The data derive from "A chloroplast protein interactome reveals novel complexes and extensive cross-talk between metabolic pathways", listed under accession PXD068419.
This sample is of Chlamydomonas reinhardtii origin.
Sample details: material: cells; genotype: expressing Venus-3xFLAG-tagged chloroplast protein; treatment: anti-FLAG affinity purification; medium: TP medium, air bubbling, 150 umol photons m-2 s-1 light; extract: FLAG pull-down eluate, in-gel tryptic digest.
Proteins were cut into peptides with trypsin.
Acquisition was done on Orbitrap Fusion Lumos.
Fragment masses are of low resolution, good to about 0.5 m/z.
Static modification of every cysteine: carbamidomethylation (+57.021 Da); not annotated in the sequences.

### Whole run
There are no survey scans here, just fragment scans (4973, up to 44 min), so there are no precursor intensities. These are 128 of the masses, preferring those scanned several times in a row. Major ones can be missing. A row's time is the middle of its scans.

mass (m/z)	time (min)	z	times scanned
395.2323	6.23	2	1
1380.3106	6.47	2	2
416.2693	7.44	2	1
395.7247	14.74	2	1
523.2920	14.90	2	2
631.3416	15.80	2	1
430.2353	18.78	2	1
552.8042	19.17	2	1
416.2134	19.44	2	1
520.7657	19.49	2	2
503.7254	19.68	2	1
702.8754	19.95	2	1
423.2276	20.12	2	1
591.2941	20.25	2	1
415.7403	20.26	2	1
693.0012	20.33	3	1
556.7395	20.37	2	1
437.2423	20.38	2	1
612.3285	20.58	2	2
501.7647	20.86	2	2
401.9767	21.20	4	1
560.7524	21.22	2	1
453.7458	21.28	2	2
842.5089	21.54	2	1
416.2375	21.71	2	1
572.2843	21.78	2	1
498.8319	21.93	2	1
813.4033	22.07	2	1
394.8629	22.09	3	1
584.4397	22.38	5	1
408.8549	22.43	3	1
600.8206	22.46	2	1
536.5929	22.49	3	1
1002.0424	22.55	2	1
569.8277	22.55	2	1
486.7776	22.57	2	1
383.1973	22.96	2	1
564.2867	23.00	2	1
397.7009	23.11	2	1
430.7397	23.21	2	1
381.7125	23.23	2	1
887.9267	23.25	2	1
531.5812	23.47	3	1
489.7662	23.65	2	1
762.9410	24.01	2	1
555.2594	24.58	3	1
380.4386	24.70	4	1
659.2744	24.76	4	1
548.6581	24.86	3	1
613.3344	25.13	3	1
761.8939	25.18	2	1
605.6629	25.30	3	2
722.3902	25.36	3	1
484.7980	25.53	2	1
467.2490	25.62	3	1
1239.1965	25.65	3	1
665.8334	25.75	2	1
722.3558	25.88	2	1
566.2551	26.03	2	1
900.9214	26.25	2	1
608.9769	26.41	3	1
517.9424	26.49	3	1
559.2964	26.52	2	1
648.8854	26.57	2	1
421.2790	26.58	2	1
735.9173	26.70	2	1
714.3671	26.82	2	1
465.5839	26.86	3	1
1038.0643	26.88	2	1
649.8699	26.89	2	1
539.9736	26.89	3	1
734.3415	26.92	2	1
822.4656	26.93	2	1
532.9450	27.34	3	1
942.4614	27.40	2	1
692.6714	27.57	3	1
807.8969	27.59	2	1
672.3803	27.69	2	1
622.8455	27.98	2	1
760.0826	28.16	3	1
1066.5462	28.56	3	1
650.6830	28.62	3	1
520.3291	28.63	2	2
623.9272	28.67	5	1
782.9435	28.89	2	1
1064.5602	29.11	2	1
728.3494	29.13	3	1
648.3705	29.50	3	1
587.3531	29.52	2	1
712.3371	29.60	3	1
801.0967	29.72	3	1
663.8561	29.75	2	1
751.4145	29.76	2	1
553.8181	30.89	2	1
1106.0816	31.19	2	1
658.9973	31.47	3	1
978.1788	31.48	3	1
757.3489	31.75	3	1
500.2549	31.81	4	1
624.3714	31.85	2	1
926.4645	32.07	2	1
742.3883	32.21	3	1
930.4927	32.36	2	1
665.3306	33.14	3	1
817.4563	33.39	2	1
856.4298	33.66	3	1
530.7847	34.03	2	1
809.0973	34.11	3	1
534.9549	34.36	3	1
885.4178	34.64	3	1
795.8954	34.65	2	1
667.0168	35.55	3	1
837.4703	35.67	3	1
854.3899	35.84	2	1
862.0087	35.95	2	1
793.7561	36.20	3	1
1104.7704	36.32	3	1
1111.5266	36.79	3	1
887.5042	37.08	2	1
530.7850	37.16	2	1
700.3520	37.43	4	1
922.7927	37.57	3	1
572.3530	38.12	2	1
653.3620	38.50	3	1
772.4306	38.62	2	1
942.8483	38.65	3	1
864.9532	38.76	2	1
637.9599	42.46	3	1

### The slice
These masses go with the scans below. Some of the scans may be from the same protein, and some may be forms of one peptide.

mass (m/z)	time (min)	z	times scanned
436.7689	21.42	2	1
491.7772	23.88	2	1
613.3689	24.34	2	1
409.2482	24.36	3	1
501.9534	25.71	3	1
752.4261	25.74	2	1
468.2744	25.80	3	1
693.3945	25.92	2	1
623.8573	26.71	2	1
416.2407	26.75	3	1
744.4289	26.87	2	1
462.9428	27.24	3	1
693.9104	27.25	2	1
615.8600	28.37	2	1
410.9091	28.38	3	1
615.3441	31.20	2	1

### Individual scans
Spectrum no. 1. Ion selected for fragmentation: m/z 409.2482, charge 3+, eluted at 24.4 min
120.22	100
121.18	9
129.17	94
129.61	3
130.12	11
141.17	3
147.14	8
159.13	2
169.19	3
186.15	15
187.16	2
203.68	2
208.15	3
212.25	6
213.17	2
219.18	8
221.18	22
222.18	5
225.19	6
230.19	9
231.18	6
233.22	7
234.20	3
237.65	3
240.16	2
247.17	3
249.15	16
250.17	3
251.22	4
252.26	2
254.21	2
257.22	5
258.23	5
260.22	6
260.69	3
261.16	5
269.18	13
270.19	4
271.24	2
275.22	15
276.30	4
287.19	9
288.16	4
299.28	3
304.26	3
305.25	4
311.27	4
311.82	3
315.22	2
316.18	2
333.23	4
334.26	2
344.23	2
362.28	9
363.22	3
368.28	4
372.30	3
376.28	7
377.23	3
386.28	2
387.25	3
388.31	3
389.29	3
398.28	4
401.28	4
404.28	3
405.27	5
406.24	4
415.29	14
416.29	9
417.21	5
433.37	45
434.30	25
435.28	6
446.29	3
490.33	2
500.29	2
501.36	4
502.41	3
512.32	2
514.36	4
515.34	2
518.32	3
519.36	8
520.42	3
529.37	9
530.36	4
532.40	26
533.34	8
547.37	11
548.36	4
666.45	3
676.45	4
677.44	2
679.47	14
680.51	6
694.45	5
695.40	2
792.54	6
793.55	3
Peak annotations: 147.14 = y1+ +K, 275.22 = y2+ +K, 376.28 = y3+ +T, 433.37 = y4+ +G, 532.40 = y5+ +V, 679.47 = y6+ +F, 792.54 = y7+ +L, 186.15 = b2+ +GK, 287.19 = b3+ +T, 547.37 = b5+ +FL, 694.45 = b6+ +F, 129.17 = y1-H2O+, 415.29 = y4-H2O+, 269.18 = b3-H2O+, 529.37 = b5-H2O+, 120.22 = imm(F), 533.34 = y5+ isotope, 548.36 = b5+ isotope, 680.51 = y6+ isotope, 695.40 = b6+ isotope
Possible identities:
- GKTFLFVGTKK: very high, 99%
From: Small ribosomal subunit protein uS2c (rps2, A0A218N8X3)

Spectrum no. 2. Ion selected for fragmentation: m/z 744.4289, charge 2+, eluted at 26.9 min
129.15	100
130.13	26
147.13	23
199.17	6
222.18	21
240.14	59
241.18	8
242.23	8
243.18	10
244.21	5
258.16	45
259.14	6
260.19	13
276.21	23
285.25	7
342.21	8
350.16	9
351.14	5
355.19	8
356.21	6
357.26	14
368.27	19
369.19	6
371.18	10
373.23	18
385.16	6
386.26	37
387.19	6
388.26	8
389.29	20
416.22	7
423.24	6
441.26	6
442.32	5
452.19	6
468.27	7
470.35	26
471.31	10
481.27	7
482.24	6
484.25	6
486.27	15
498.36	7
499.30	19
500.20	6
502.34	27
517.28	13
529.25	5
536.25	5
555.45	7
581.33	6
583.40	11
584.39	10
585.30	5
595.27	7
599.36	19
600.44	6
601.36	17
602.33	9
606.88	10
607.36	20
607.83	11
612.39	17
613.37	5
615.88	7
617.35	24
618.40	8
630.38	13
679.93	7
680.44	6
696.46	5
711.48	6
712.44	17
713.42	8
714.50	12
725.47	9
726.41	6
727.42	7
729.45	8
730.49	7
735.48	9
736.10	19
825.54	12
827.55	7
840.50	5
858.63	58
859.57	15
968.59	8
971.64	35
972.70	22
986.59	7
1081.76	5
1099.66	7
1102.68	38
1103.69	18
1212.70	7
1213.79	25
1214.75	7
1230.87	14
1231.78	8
Peak annotations: 147.13 = y1+ +K, 276.21 = y2+ +E, 389.29 = y3+ +L, 502.34 = y4+ +I, 617.35 = y5+ +D, 373.23 = y6++ +K, 858.63 = y7+ +I, 971.64 = y8+ +I, 486.27 = y8++, 1102.68 = y9+ +M, 1230.87 = y10+ +Q, 615.88 = y10++, 679.93 = y11++ +K, 258.16 = b2+ +EK, 386.26 = b3+ +Q, 517.28 = b4+ +M, 630.38 = b5+ +I, 986.59 = b8+ +IKD, 1099.66 = b9+ +I, 129.15 = y1-H2O+, 371.18 = y3-H2O+, 484.25 = y4-H2O+, 599.36 = y5-H2O+, 727.42 = y6-H2O+, 840.50 = y7-H2O+, 240.14 = b2-H2O+, 368.27 = b3-H2O+, 499.30 = b4-H2O+, 612.39 = b5-H2O+, 725.47 = b6-H2O+, 968.59 = b8-H2O+, 606.88 = b10++ or y10-H2O++, 735.48 = precursor-H2O++, 387.19 = b3+ isotope, 618.40 = y5+ isotope, 859.57 = y7+ isotope, 972.70 = y8+ isotope, 1103.69 = y9+ isotope, 1231.78 = y10+ isotope
Possible identities:
- EKQMIIKDILEK: very high, 99%
From: Small ribosomal subunit protein uS2c (rps2, A0A218N8X3)

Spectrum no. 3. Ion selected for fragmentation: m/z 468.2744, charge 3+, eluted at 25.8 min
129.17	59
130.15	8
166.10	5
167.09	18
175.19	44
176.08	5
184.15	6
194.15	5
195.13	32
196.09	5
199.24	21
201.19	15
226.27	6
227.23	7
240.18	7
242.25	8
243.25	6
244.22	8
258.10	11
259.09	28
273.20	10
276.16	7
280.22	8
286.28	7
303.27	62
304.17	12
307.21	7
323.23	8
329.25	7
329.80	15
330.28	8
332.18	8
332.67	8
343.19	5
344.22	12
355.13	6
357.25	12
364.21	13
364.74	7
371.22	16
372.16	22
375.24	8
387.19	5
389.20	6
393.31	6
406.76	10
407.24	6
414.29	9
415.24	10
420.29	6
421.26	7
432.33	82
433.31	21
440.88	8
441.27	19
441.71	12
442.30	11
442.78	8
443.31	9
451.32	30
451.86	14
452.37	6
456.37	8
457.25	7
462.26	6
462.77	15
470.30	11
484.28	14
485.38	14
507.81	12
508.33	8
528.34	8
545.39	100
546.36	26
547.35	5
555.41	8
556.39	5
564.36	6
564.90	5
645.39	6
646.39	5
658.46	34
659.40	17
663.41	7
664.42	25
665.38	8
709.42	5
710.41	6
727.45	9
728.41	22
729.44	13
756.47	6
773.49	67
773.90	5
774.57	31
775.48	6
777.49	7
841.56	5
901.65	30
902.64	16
Peak annotations: 175.19 = y1+ +R, 303.27 = y2+ +K, 432.33 = y3+ +E, 545.39 = y4+ +L, 273.20 = y4++, 658.46 = y5+ +I, 329.80 = y5++, 773.49 = y6+ +D, 901.65 = y7+ +K, 451.32 = y7++, 507.81 = y8++ +I, 276.16 = b2+ +QM[+15.9949], 389.20 = b3+ +I, 195.13 = b3++, 286.28 = y2-NH3+, 414.29 = y3-H2O+, 415.24 = y3-NH3+, 528.34 = y4-NH3+, 258.10 = b2-H2O+, 259.09 = b2-NH3+, 371.22 = b3-H2O+, 372.16 = b3-NH3+, 484.28 = b4-H2O+, 727.45 = b6-H2O+, 364.21 = b6-H2O++, 433.31 = y3+ isotope, 546.36 = y4+ isotope, 659.40 = y5+ isotope, 902.64 = y7+ isotope
Possible identities:
- QM[+15.9949]IIKDILEKR: very high, 99%
From: Small ribosomal subunit protein uS2c (rps2, A0A218N8X3)

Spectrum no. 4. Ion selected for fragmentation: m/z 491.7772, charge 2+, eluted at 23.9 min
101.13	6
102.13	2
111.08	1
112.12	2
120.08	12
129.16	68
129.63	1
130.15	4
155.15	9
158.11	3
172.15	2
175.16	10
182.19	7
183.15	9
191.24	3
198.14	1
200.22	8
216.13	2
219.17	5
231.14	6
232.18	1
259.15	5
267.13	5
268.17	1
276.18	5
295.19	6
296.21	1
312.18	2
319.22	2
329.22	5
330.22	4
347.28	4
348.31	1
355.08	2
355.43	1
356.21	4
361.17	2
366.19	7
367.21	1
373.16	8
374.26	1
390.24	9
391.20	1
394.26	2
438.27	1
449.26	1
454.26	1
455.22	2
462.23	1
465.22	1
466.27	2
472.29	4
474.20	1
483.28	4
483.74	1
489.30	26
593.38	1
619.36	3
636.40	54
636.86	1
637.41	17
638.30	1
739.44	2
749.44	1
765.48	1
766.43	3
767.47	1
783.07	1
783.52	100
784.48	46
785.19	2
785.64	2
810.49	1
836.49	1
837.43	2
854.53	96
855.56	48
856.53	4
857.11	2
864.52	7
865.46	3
Peak annotations: 175.16 = y1+ +R, 276.18 = y2+ +T, 390.24 = y3+ +N, 489.30 = y4+ +V, 636.40 = y5+ +F, 783.52 = y6+ +F, 854.53 = y7+ +A, 200.22 = b2+ +KA, 347.28 = b3+ +F, 158.11 = y1-NH3+, 259.15 = y2-NH3+, 373.16 = y3-NH3+, 472.29 = y4-NH3+, 619.36 = y5-NH3+, 766.43 = y6-NH3+, 837.43 = y7-NH3+, 182.19 = b2-H2O+, 183.15 = b2-NH3+, 329.22 = b3-H2O+, 101.13 = a1+, 319.22 = a3+, 120.08 = imm(F), 374.26 = y3-NH3+ isotope, 391.20 = y3+ isotope, 767.47 = y6-NH3+ isotope, 784.48 = y6+ isotope, 855.56 = y7+ isotope
Possible identities:
- KAFFVNTR: very high, 99%
From: Small ribosomal subunit protein uS2c (rps2, A0A218N8X3)

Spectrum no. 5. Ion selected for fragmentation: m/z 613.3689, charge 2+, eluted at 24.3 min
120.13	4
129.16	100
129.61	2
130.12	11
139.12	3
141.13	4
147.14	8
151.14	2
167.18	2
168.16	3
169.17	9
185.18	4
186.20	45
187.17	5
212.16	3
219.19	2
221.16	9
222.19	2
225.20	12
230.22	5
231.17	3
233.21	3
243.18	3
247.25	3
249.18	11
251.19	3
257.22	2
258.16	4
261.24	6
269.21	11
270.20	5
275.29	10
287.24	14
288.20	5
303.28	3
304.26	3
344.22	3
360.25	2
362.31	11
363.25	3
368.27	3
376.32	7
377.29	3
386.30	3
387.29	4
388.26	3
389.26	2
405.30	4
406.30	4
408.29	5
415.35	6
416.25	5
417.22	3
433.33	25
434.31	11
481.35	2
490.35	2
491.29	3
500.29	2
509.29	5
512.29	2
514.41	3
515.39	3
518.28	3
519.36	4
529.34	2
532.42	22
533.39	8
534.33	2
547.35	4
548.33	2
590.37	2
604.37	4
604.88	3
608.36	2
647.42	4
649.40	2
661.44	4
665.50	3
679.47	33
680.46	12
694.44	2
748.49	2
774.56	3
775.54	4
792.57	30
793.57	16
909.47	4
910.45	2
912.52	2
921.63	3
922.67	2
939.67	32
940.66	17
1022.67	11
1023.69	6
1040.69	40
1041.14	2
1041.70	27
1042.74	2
Same neutral mass as scan 1, at another charge and at about the same time. The peaks in common include that scan's b6+, y1+, y2+, y3+, y4+, y5+, y6+ and y7+.
Peak annotations: 147.14 = y1+ +K, 275.29 = y2+ +K, 376.32 = y3+ +T, 433.33 = y4+ +G, 532.42 = y5+ +V, 679.47 = y6+ +F, 792.57 = y7+ +L, 939.67 = y8+ +F, 1040.69 = y9+ +T, 186.20 = b2+ +GK, 287.24 = b3+ +T, 434.31 = b4+ +F, 547.35 = b5+ +L, 694.44 = b6+ +F, 793.57 = b7+ +V, 129.16 = y1-H2O+, 257.22 = y2-H2O+, 415.35 = y4-H2O+, 514.41 = y5-H2O+, 661.44 = y6-H2O+, 774.56 = y7-H2O+, 921.63 = y8-H2O+, 1022.67 = y9-H2O+, 168.16 = b2-H2O+, 169.17 = b2-NH3+, 269.21 = b3-H2O+, 529.34 = b5-H2O+, 519.36 = a5+, 120.13 = imm(F), 533.39 = y5+ isotope, 548.33 = b5+ isotope, 680.46 = y6+ isotope, 940.66 = y8+ isotope
Possible identities:
- GKTFLFVGTKK: very high, 99%
From: Small ribosomal subunit protein uS2c (rps2, A0A218N8X3)

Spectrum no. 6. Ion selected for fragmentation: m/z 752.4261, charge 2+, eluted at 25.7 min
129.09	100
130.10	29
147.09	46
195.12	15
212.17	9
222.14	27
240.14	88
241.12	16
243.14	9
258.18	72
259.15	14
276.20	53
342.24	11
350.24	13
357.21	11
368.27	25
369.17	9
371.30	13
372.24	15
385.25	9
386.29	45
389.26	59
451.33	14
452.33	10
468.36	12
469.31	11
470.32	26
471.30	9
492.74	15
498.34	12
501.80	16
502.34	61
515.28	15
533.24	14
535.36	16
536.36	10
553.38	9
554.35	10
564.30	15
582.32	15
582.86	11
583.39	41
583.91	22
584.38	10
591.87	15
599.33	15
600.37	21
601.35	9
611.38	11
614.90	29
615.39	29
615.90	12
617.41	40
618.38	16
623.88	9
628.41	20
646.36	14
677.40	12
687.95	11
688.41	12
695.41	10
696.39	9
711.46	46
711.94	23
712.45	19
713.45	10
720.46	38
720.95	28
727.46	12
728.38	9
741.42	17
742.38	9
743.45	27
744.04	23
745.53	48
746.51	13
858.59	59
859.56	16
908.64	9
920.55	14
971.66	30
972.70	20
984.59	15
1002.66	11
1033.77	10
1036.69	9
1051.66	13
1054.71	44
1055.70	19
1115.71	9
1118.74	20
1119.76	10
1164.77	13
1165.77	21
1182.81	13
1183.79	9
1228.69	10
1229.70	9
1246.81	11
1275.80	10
Compared with scan 2, this peptide measures about 15.99 Da heavier. Recurring here: scan 2's b3+, y1+, y2+, y3+, y4+, y5+, y7+ and y8+. Moved by the same mass: that scan's b4+ to 533.24, b5+ to 646.36, b8+ to 1002.66, b9+ to 1115.71, y9+ to 1118.74.
Peak annotations: 147.09 = y1+ +K, 276.20 = y2+ +E, 389.26 = y3+ +L, 502.34 = y4+ +I, 617.41 = y5+ +D, 745.53 = y6+ +K, 858.59 = y7+ +I, 971.66 = y8+ +I, 1118.74 = y9+ +M[+15.9949], 1246.81 = y10+ +Q, 623.88 = y10++, 687.95 = y11++ +K, 258.18 = b2+ +EK, 386.29 = b3+ +Q, 533.24 = b4+ +M[+15.9949], 646.36 = b5+ +I, 1002.66 = b8+ +IKD, 1115.71 = b9+ +I, 1228.69 = b10+ +L, 129.09 = y1-H2O+, 371.30 = y3-H2O+, 372.24 = y3-NH3+, 599.33 = y5-H2O+, 600.37 = y5-NH3+, 727.46 = y6-H2O+, 240.14 = b2-H2O+, 368.27 = b3-H2O+, 515.28 = b4-H2O+, 628.41 = b5-H2O+, 741.42 = b6-H2O+, 984.59 = b8-H2O+, 743.45 = precursor-H2O++, 601.35 = y5-NH3+ isotope, 746.51 = y6+ isotope, 859.56 = y7+ isotope, 972.70 = y8+ isotope, 1119.76 = y9+ isotope
Possible identities:
- EKQM[+15.9949]IIKDILEK: very high, 99%
From: Small ribosomal subunit protein uS2c (rps2, A0A218N8X3)

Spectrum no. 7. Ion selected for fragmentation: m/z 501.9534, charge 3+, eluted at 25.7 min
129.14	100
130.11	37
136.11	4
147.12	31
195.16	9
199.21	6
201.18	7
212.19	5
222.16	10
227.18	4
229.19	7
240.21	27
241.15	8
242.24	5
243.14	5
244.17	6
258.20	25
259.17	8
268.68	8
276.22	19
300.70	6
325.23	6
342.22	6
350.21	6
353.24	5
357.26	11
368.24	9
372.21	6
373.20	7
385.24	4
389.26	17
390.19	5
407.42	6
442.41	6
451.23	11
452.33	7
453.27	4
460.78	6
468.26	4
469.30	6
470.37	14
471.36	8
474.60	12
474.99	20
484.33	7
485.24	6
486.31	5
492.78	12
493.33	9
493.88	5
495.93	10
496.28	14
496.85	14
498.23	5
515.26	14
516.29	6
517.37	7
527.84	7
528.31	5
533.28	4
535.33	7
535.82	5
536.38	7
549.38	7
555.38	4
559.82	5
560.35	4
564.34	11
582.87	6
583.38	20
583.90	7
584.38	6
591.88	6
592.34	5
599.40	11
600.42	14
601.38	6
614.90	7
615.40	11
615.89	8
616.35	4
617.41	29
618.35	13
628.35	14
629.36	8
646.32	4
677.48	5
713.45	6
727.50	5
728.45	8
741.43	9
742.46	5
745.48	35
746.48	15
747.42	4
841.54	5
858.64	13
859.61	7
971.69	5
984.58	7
Same neutral mass as scan 6, at another charge and at about the same time. Shared peaks include that scan's b5+, y1+, y2+, y3+, y5+, y6+, y7+ and y8+.
Peak annotations: 147.12 = y1+ +K, 276.22 = y2+ +E, 389.26 = y3+ +L, 195.16 = y3++, 617.41 = y5+ +DI, 745.48 = y6+ +K, 858.64 = y7+ +I, 971.69 = y8+ +I, 258.20 = b2+ +EK, 533.28 = b4+ +QM[+15.9949], 646.32 = b5+ +I, 129.14 = y1-H2O+, 484.33 = y4-H2O+, 599.40 = y5-H2O+, 600.42 = y5-NH3+, 240.21 = b2-H2O+, 368.24 = b3-H2O+, 515.26 = b4-H2O+, 628.35 = b5-H2O+, 741.43 = b6-H2O+, 984.58 = b8-H2O+, 492.78 = b8-H2O++, 496.28 = precursor-H2O+++, 390.19 = y3+ isotope, 601.38 = y5-NH3+ isotope, 618.35 = y5+ isotope, 746.48 = y6+ isotope, 859.61 = y7+ isotope
Possible identities:
- EKQM[+15.9949]IIKDILEK: very high, 99%
From: Small ribosomal subunit protein uS2c (rps2, A0A218N8X3)

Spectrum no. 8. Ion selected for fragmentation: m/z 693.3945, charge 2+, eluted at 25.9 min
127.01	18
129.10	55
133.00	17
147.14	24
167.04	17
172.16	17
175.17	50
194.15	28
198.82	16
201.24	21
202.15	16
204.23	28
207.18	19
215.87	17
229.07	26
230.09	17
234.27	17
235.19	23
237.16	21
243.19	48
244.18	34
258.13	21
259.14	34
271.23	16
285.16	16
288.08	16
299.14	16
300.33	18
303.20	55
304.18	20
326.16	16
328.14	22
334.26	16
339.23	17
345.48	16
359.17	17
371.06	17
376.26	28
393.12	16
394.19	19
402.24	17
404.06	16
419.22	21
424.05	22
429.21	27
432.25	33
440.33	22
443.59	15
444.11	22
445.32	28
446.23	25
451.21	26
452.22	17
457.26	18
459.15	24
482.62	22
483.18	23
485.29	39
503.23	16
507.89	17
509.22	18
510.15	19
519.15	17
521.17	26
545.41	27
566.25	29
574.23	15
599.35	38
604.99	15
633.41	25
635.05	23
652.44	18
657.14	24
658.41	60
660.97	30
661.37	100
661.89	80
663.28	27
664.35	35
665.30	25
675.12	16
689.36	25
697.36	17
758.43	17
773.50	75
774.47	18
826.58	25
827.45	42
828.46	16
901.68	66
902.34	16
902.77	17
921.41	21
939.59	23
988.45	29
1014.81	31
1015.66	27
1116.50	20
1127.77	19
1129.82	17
Relative to scan 3, this peptide measures about 17.03 Da lighter. The peaks in common include that scan's y1+, y2+, y3+, y4+, y5+, y6+ and y7+. Shifted by that mass: that scan's b2+ to 259.14.
Peak annotations: 175.17 = y1+ +R, 303.20 = y2+ +K, 432.25 = y3+ +E, 545.41 = y4+ +L, 658.41 = y5+ +I, 773.50 = y6+ +D, 901.68 = y7+ +K, 1014.81 = y8+ +I, 1127.77 = y9+ +I, 259.14 = b2+ +[-17.0265]-QM[+15.9949], 485.29 = b4+ +II, 285.16 = y2-H2O+, 457.26 = a4+, 774.47 = y6+ isotope
Possible identities:
- [-17.0265]-QM[+15.9949]IIKDILEKR: very high, 99%
From: Small ribosomal subunit protein uS2c (rps2, A0A218N8X3)

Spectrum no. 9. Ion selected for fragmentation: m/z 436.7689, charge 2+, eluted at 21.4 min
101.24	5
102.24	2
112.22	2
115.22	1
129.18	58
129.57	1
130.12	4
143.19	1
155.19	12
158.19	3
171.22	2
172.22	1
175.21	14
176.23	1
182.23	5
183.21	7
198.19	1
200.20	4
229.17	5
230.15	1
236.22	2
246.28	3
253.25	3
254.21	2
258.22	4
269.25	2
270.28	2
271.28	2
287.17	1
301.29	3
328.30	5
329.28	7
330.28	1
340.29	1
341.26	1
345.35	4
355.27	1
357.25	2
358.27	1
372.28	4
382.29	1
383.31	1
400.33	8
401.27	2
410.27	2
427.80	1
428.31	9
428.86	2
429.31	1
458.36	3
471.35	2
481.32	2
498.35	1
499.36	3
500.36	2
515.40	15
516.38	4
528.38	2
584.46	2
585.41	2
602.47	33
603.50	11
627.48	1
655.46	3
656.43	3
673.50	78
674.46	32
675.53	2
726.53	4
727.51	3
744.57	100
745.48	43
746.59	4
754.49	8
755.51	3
Peak annotations: 175.21 = y1+ +R, 246.28 = y2+ +A, 345.35 = y3+ +V, 458.36 = y4+ +L, 515.40 = y5+ +G, 258.22 = y5++, 602.47 = y6+ +S, 673.50 = y7+ +A, 744.57 = y8+ +A, 200.20 = b2+ +KA, 271.28 = b3+ +A, 158.19 = y1-NH3+, 229.17 = y2-NH3+, 655.46 = y7-H2O+, 656.43 = y7-NH3+, 726.53 = y8-H2O+, 182.23 = b2-H2O+, 183.21 = b2-NH3+, 253.25 = b3-H2O+, 101.24 = a1+, 516.38 = y5+ isotope, 603.50 = y6+ isotope, 674.46 = y7+ isotope, 745.48 = y8+ isotope
Possible identities:
- KAASGLVAR: very high, 99%
From: Small ribosomal subunit protein uS2c (rps2, A0A218N8X3)

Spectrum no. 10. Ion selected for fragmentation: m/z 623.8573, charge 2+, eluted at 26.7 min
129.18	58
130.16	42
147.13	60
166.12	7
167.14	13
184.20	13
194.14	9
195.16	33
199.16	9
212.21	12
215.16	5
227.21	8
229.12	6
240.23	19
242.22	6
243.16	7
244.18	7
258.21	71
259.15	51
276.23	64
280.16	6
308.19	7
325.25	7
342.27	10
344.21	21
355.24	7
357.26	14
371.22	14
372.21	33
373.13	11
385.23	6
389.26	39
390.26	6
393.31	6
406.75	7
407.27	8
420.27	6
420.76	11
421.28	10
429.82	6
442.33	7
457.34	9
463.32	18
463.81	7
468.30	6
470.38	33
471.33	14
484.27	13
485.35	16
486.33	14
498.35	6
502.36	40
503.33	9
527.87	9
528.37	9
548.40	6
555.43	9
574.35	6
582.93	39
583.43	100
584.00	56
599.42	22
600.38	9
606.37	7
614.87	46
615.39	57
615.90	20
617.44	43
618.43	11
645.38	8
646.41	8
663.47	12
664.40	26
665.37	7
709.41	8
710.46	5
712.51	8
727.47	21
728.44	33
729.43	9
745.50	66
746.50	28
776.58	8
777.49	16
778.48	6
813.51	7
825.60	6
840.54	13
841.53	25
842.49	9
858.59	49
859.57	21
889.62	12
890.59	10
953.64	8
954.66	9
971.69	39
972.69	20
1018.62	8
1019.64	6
Compared with scan 3, this peptide measures about 156.10 Da lighter. Moved by the same mass: that scan's y2+ to 147.13 (y1+ here), y3+ to 276.23 (y2+ here), y6+ to 617.44 (y5+ here), y7+ to 745.50 (y6+ here).
Peak annotations: 147.13 = y1+ +K, 276.23 = y2+ +E, 617.44 = y5+ +DIL, 745.50 = y6+ +K, 858.59 = y7+ +I, 971.69 = y8+ +I, 129.18 = y1-H2O+, 599.42 = y5-H2O+, 258.21 = b2-H2O+, 371.22 = b3-H2O+, 372.21 = b3-NH3+, 484.27 = b4-H2O+, 840.54 = b7-H2O+, 841.53 = b7-NH3+, 389.26 = y3+ or b3+, 485.35 = b4-NH3+ or y4-NH3+, 502.36 = y4+ or b4+, 727.47 = b6-H2O+ or y6-H2O+, 954.66 = y8-NH3+ or b8-NH3+, 614.87 = precursor-H2O++, 373.13 = b3-NH3+ isotope, 618.43 = y5+ isotope, 746.50 = y6+ isotope, 842.49 = b7-NH3+ isotope, 859.57 = y7+ isotope, 972.69 = y8+ isotope
Possible identities:
- QM[+15.9949]IIKDILEK: very high, 99%
From: Small ribosomal subunit protein uS2c (rps2, A0A218N8X3)

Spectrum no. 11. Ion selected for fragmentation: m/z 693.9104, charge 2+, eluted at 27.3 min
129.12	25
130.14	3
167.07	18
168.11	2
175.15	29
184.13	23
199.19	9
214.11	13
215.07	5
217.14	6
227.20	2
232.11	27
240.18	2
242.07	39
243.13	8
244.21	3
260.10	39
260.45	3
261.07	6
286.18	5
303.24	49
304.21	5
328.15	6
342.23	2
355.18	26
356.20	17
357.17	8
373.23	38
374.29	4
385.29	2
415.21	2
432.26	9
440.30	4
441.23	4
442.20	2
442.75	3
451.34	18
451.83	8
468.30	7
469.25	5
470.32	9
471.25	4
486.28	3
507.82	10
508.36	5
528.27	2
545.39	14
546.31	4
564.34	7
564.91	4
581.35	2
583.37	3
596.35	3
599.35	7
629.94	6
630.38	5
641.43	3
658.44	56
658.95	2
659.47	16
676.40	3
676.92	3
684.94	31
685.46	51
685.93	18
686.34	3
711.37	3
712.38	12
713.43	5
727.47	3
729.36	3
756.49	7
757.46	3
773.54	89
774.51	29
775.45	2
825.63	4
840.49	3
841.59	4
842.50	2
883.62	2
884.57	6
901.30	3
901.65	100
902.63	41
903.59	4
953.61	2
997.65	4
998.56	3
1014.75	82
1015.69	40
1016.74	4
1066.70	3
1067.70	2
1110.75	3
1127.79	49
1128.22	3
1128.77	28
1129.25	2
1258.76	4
Relative to scan 3, the neutral mass is about 16.00 Da lighter. The peaks in common include that scan's y2+, y3+, y4+, y5+, y6+, y7+, y7++ and y8++. Shifted by that mass: scan 3's b2+ to 260.10, b3+ to 373.23.
Peak annotations: 175.15 = y1+ +R, 303.24 = y2+ +K, 432.26 = y3+ +E, 545.39 = y4+ +L, 658.44 = y5+ +I, 773.54 = y6+ +D, 901.65 = y7+ +K, 451.34 = y7++, 1014.75 = y8+ +I, 507.82 = y8++, 1127.79 = y9+ +I, 1258.76 = y10+ +M, 629.94 = y10++, 260.10 = b2+ +QM, 373.23 = b3+ +I, 486.28 = b4+ +I, 729.36 = b6+ +KD, 286.18 = y2-NH3+, 641.43 = y5-NH3+, 756.49 = y6-NH3+, 883.62 = y7-H2O+, 884.57 = y7-NH3+, 997.65 = y8-NH3+, 1110.75 = y9-NH3+, 242.07 = b2-H2O+, 355.18 = b3-H2O+, 468.30 = b4-H2O+, 596.35 = b5-H2O+, 711.37 = b6-H2O+, 712.38 = b6-NH3+, 1066.70 = b9-H2O+, 232.11 = a2+, 684.94 = precursor-H2O++, 374.29 = b3+ isotope, 546.31 = y4+ isotope, 713.43 = b6-NH3+ isotope, 757.46 = y6-NH3+ isotope, 774.51 = y6+ isotope, 902.63 = y7+ isotope, 998.56 = y8-NH3+ isotope, 1015.69 = y8+ isotope
Possible identities:
- QMIIKDILEKR: very high, 99%
From: Small ribosomal subunit protein uS2c (rps2, A0A218N8X3)

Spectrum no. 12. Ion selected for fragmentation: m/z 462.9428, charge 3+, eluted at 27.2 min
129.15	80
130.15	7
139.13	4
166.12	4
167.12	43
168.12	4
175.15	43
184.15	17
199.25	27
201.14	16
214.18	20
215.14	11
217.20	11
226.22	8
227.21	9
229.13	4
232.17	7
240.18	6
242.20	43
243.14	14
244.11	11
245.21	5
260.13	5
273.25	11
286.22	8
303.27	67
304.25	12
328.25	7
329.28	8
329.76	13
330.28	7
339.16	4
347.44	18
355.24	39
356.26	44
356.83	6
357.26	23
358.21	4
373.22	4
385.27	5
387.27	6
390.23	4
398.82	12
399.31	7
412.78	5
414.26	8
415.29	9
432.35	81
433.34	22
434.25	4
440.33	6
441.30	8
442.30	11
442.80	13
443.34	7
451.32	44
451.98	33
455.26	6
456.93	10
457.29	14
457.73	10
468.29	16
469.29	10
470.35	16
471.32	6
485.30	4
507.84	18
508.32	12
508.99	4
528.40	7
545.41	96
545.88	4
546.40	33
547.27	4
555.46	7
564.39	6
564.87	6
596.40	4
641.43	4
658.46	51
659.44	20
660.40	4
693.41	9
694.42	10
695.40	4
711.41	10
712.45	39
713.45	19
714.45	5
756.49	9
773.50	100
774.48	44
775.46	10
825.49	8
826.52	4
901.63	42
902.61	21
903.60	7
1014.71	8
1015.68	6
Same neutral mass as scan 11, at another charge and at about the same time. The peaks in common include scan 11's y3+, y4+, y5+, y6+, y7+, y7++, y8+ and y8++.
Peak annotations: 175.15 = y1+ +R, 303.27 = y2+ +K, 432.35 = y3+ +E, 545.41 = y4+ +L, 273.25 = y4++, 658.46 = y5+ +I, 329.76 = y5++, 773.50 = y6+ +D, 387.27 = y6++, 901.63 = y7+ +K, 451.32 = y7++, 1014.71 = y8+ +I, 507.84 = y8++, 564.39 = y9++ +I, 260.13 = b2+ +QM, 373.22 = b3+ +I, 286.22 = y2-NH3+, 414.26 = y3-H2O+, 415.29 = y3-NH3+, 528.40 = y4-NH3+, 641.43 = y5-NH3+, 756.49 = y6-NH3+, 442.30 = y7-H2O++, 355.24 = b3-H2O+, 468.29 = b4-H2O+, 596.40 = b5-H2O+, 711.41 = b6-H2O+, 825.49 = b7-NH3+, 232.17 = a2+, 356.26 = b3-NH3+ or b6-H2O++, 457.29 = precursor-H2O+++, 433.34 = y3+ isotope, 659.44 = y5+ isotope, 774.48 = y6+ isotope, 826.52 = b7-NH3+ isotope, 902.61 = y7+ isotope, 1015.68 = y8+ isotope
Possible identities:
- QMIIKDILEKR: very high, 99%
From: Small ribosomal subunit protein uS2c (rps2, A0A218N8X3)

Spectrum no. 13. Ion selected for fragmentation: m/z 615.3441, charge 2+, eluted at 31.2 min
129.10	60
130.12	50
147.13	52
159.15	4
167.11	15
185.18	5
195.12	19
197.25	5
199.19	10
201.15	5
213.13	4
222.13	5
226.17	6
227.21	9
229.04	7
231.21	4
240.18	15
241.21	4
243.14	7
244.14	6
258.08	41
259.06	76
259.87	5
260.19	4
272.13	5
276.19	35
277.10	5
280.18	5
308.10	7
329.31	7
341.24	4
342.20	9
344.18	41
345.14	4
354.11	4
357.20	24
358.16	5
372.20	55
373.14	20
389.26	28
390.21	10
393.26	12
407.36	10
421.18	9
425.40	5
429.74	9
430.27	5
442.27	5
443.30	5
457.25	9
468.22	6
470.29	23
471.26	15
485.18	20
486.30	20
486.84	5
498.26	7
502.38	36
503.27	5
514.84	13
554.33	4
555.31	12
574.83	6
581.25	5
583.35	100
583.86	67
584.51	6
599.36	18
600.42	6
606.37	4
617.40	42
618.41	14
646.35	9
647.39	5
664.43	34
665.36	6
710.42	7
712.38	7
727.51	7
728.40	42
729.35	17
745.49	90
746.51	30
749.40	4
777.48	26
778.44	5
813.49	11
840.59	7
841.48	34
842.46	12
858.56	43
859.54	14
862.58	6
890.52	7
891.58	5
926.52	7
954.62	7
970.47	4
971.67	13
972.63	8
Relative to scan 10, this peptide measures about 17.03 Da lighter. The peaks in common include scan 10's y1+, y2+, y5+, y6+, y7+ and y8+.
Peak annotations: 147.13 = y1+ +K, 276.19 = y2+ +E, 389.26 = y3+ +L, 502.38 = y4+ +I, 617.40 = y5+ +D, 745.49 = y6+ +K, 858.56 = y7+ +I, 429.74 = y7++, 971.67 = y8+ +I, 259.06 = b2+ +[-17.0265]-QM[+15.9949], 372.20 = b3+ +I, 485.18 = b4+ +I, 728.40 = b6+ +KD, 841.48 = b7+ +I, 129.10 = y1-H2O+, 599.36 = y5-H2O+, 727.51 = y6-H2O+, 840.59 = y7-H2O+, 354.11 = b3-H2O+, 468.22 = b4-NH3+, 710.42 = b6-H2O+, 231.21 = a2+, 344.18 = a3+, 457.25 = a4+, 813.49 = a7+, 390.21 = y3+ isotope, 503.27 = y4+ isotope, 618.41 = y5+ isotope, 729.35 = b6+ isotope, 746.51 = y6+ isotope, 842.46 = b7+ isotope, 859.54 = y7+ isotope, 972.63 = y8+ isotope
Possible identities:
- [-17.0265]-QM[+15.9949]IIKDILEK: very high, 99%
From: Small ribosomal subunit protein uS2c (rps2, A0A218N8X3)

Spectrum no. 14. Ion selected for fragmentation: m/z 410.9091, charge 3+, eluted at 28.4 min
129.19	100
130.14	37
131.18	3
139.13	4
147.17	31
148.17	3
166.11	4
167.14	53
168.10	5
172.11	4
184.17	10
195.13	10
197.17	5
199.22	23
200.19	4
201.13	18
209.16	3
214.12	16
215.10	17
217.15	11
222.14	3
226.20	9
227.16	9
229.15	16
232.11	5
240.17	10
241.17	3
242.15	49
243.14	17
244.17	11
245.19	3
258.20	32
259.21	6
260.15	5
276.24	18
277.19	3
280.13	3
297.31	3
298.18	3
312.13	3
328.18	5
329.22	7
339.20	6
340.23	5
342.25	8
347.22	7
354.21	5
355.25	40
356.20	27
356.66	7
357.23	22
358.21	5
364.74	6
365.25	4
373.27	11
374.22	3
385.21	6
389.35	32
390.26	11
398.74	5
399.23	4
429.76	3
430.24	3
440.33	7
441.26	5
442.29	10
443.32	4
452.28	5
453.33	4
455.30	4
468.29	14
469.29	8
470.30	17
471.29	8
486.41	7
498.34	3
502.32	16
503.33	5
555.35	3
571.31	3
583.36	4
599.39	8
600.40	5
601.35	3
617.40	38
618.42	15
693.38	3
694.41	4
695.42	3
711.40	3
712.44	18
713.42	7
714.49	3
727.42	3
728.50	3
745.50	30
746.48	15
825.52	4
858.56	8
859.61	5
Against scan 10, this peptide measures about 15.99 Da lighter. The peaks in common include scan 10's y1+, y2+, y5+, y6+ and y7+.
Peak annotations: 147.17 = y1+ +K, 276.24 = y2+ +E, 389.35 = y3+ +L, 195.13 = y3++, 502.32 = y4+ +I, 617.40 = y5+ +D, 745.50 = y6+ +K, 858.56 = y7+ +I, 129.19 = y1-H2O+, 258.20 = y2-H2O+, 599.39 = y5-H2O+, 242.15 = b2-H2O+, 355.25 = b3-H2O+, 468.29 = b4-H2O+, 712.44 = b6-NH3+, 232.11 = a2+, 373.27 = b3+ or y6++, 390.26 = y3+ isotope, 503.33 = y4+ isotope, 618.42 = y5+ isotope, 713.42 = b6-NH3+ isotope, 746.48 = y6+ isotope, 859.61 = y7+ isotope
Possible identities:
- QMIIKDILEK: very high, 99%
From: Small ribosomal subunit protein uS2c (rps2, A0A218N8X3)

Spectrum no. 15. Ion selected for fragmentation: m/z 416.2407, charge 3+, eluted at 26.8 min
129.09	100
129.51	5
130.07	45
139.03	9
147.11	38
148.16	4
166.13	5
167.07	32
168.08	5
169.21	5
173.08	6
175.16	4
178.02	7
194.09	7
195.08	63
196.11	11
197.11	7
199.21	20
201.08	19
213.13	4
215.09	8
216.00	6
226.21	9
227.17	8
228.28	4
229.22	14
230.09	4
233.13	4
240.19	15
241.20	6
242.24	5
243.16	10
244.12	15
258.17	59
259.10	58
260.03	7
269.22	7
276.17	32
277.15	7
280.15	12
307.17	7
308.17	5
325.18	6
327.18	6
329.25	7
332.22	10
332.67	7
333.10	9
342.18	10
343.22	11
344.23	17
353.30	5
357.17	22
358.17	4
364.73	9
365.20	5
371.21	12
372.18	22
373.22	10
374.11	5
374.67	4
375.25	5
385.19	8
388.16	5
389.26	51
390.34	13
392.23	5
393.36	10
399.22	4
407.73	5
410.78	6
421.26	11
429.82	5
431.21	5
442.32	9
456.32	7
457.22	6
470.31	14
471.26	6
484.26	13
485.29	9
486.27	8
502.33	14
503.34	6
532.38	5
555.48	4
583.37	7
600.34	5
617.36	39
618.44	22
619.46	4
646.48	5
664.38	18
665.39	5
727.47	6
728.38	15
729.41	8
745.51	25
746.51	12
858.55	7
Peak annotations: 147.11 = y1+ +K, 617.36 = y5+, 129.09 = y1-H2O+, 195.08 = y3++ or b3++, 258.17 = b2-H2O+ or y2-H2O+, 276.17 = y2+ or b2+, 371.21 = b3-H2O+ or y3-H2O+, 372.18 = b3-NH3+ or y3-NH3+, 389.26 = y3+ or b3+, 484.26 = b4-H2O+ or y4-H2O+, 502.33 = y4+ or b4+, 745.51 = y6+ or b6+
Possible identities:
- QM[+15.9949]IIKDILEK: very high, 98%
From: Small ribosomal subunit protein uS2c (rps2, A0A218N8X3)

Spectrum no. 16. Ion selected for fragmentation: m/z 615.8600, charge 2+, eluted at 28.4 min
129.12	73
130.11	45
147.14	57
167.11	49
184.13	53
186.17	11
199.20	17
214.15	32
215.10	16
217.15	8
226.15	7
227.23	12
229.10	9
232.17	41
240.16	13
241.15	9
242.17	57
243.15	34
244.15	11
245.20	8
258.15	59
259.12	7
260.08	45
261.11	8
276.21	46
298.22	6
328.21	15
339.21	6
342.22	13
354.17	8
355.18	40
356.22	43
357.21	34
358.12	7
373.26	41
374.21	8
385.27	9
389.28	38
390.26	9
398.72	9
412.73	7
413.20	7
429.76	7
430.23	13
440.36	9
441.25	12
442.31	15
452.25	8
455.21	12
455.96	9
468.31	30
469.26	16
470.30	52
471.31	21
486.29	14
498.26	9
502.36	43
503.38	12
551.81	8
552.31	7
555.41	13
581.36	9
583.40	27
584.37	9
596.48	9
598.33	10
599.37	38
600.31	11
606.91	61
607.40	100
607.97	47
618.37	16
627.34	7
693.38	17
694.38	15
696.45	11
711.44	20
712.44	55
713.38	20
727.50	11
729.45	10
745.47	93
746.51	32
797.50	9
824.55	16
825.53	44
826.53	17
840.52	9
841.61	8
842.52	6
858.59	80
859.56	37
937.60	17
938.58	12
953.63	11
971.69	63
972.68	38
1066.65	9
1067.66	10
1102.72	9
The same neutral mass as scan 14, in a different charge state and at about the same time. Shared peaks include that scan's y1+, y2+, y3+, y4+, y6+ and y7+.
Peak annotations: 147.14 = y1+ +K, 276.21 = y2+ +E, 389.28 = y3+ +L, 502.36 = y4+ +I, 745.47 = y6+ +KD, 858.59 = y7+ +I, 429.76 = y7++, 971.69 = y8+ +I, 1102.72 = y9+ +M, 260.08 = b2+ +QM, 373.26 = b3+ +I, 486.29 = b4+ +I, 729.45 = b6+ +KD, 842.52 = b7+ +I, 129.12 = y1-H2O+, 727.50 = y6-H2O+, 840.52 = y7-H2O+, 953.63 = y8-H2O+, 242.17 = b2-H2O+, 355.18 = b3-H2O+, 356.22 = b3-NH3+, 468.31 = b4-H2O+, 596.48 = b5-H2O+, 711.44 = b6-H2O+, 824.55 = b7-H2O+, 937.60 = b8-H2O+, 1066.65 = b9-H2O+, 1067.66 = b9-NH3+, 232.17 = a2+, 606.91 = precursor-H2O++, 374.21 = b3+ isotope, 390.26 = y3+ isotope, 503.38 = y4+ isotope, 746.51 = y6+ isotope, 859.56 = y7+ isotope, 972.68 = y8+ isotope
Possible identities:
- QMIIKDILEK: very high, 99%
From: Small ribosomal subunit protein uS2c (rps2, A0A218N8X3)

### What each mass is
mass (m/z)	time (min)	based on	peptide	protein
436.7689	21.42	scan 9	KAASGLVAR	rps2
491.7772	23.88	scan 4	KAFFVNTR	rps2
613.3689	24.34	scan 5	GKTFLFVGTKK	rps2
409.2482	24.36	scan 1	GKTFLFVGTKK	rps2
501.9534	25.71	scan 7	EKQM[+15.9949]IIKDILEK	rps2
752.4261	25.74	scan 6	EKQM[+15.9949]IIKDILEK	rps2
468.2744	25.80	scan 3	QM[+15.9949]IIKDILEKR	rps2
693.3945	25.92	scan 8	[-17.0265]-QM[+15.9949]IIKDILEKR	rps2
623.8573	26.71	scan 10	QM[+15.9949]IIKDILEK	rps2
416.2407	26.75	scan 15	QM[+15.9949]IIKDILEK	rps2
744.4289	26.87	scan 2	EKQMIIKDILEK	rps2
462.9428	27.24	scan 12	QMIIKDILEKR	rps2
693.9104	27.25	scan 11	QMIIKDILEKR	rps2
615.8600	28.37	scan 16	QMIIKDILEK	rps2
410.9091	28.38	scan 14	QMIIKDILEK	rps2
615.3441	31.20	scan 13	[-17.0265]-QM[+15.9949]IIKDILEK	rps2

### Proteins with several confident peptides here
- Scans 1, 2, 3, 4, 5, 6, 7, 8, 9, 10, 11, 12, 13, 14, 15 and 16: 6 peptides of Small ribosomal subunit protein uS2c (rps2, A0A218N8X3). These scans cover residues 387-405, 412-419 and 444-456 of its 910 residues.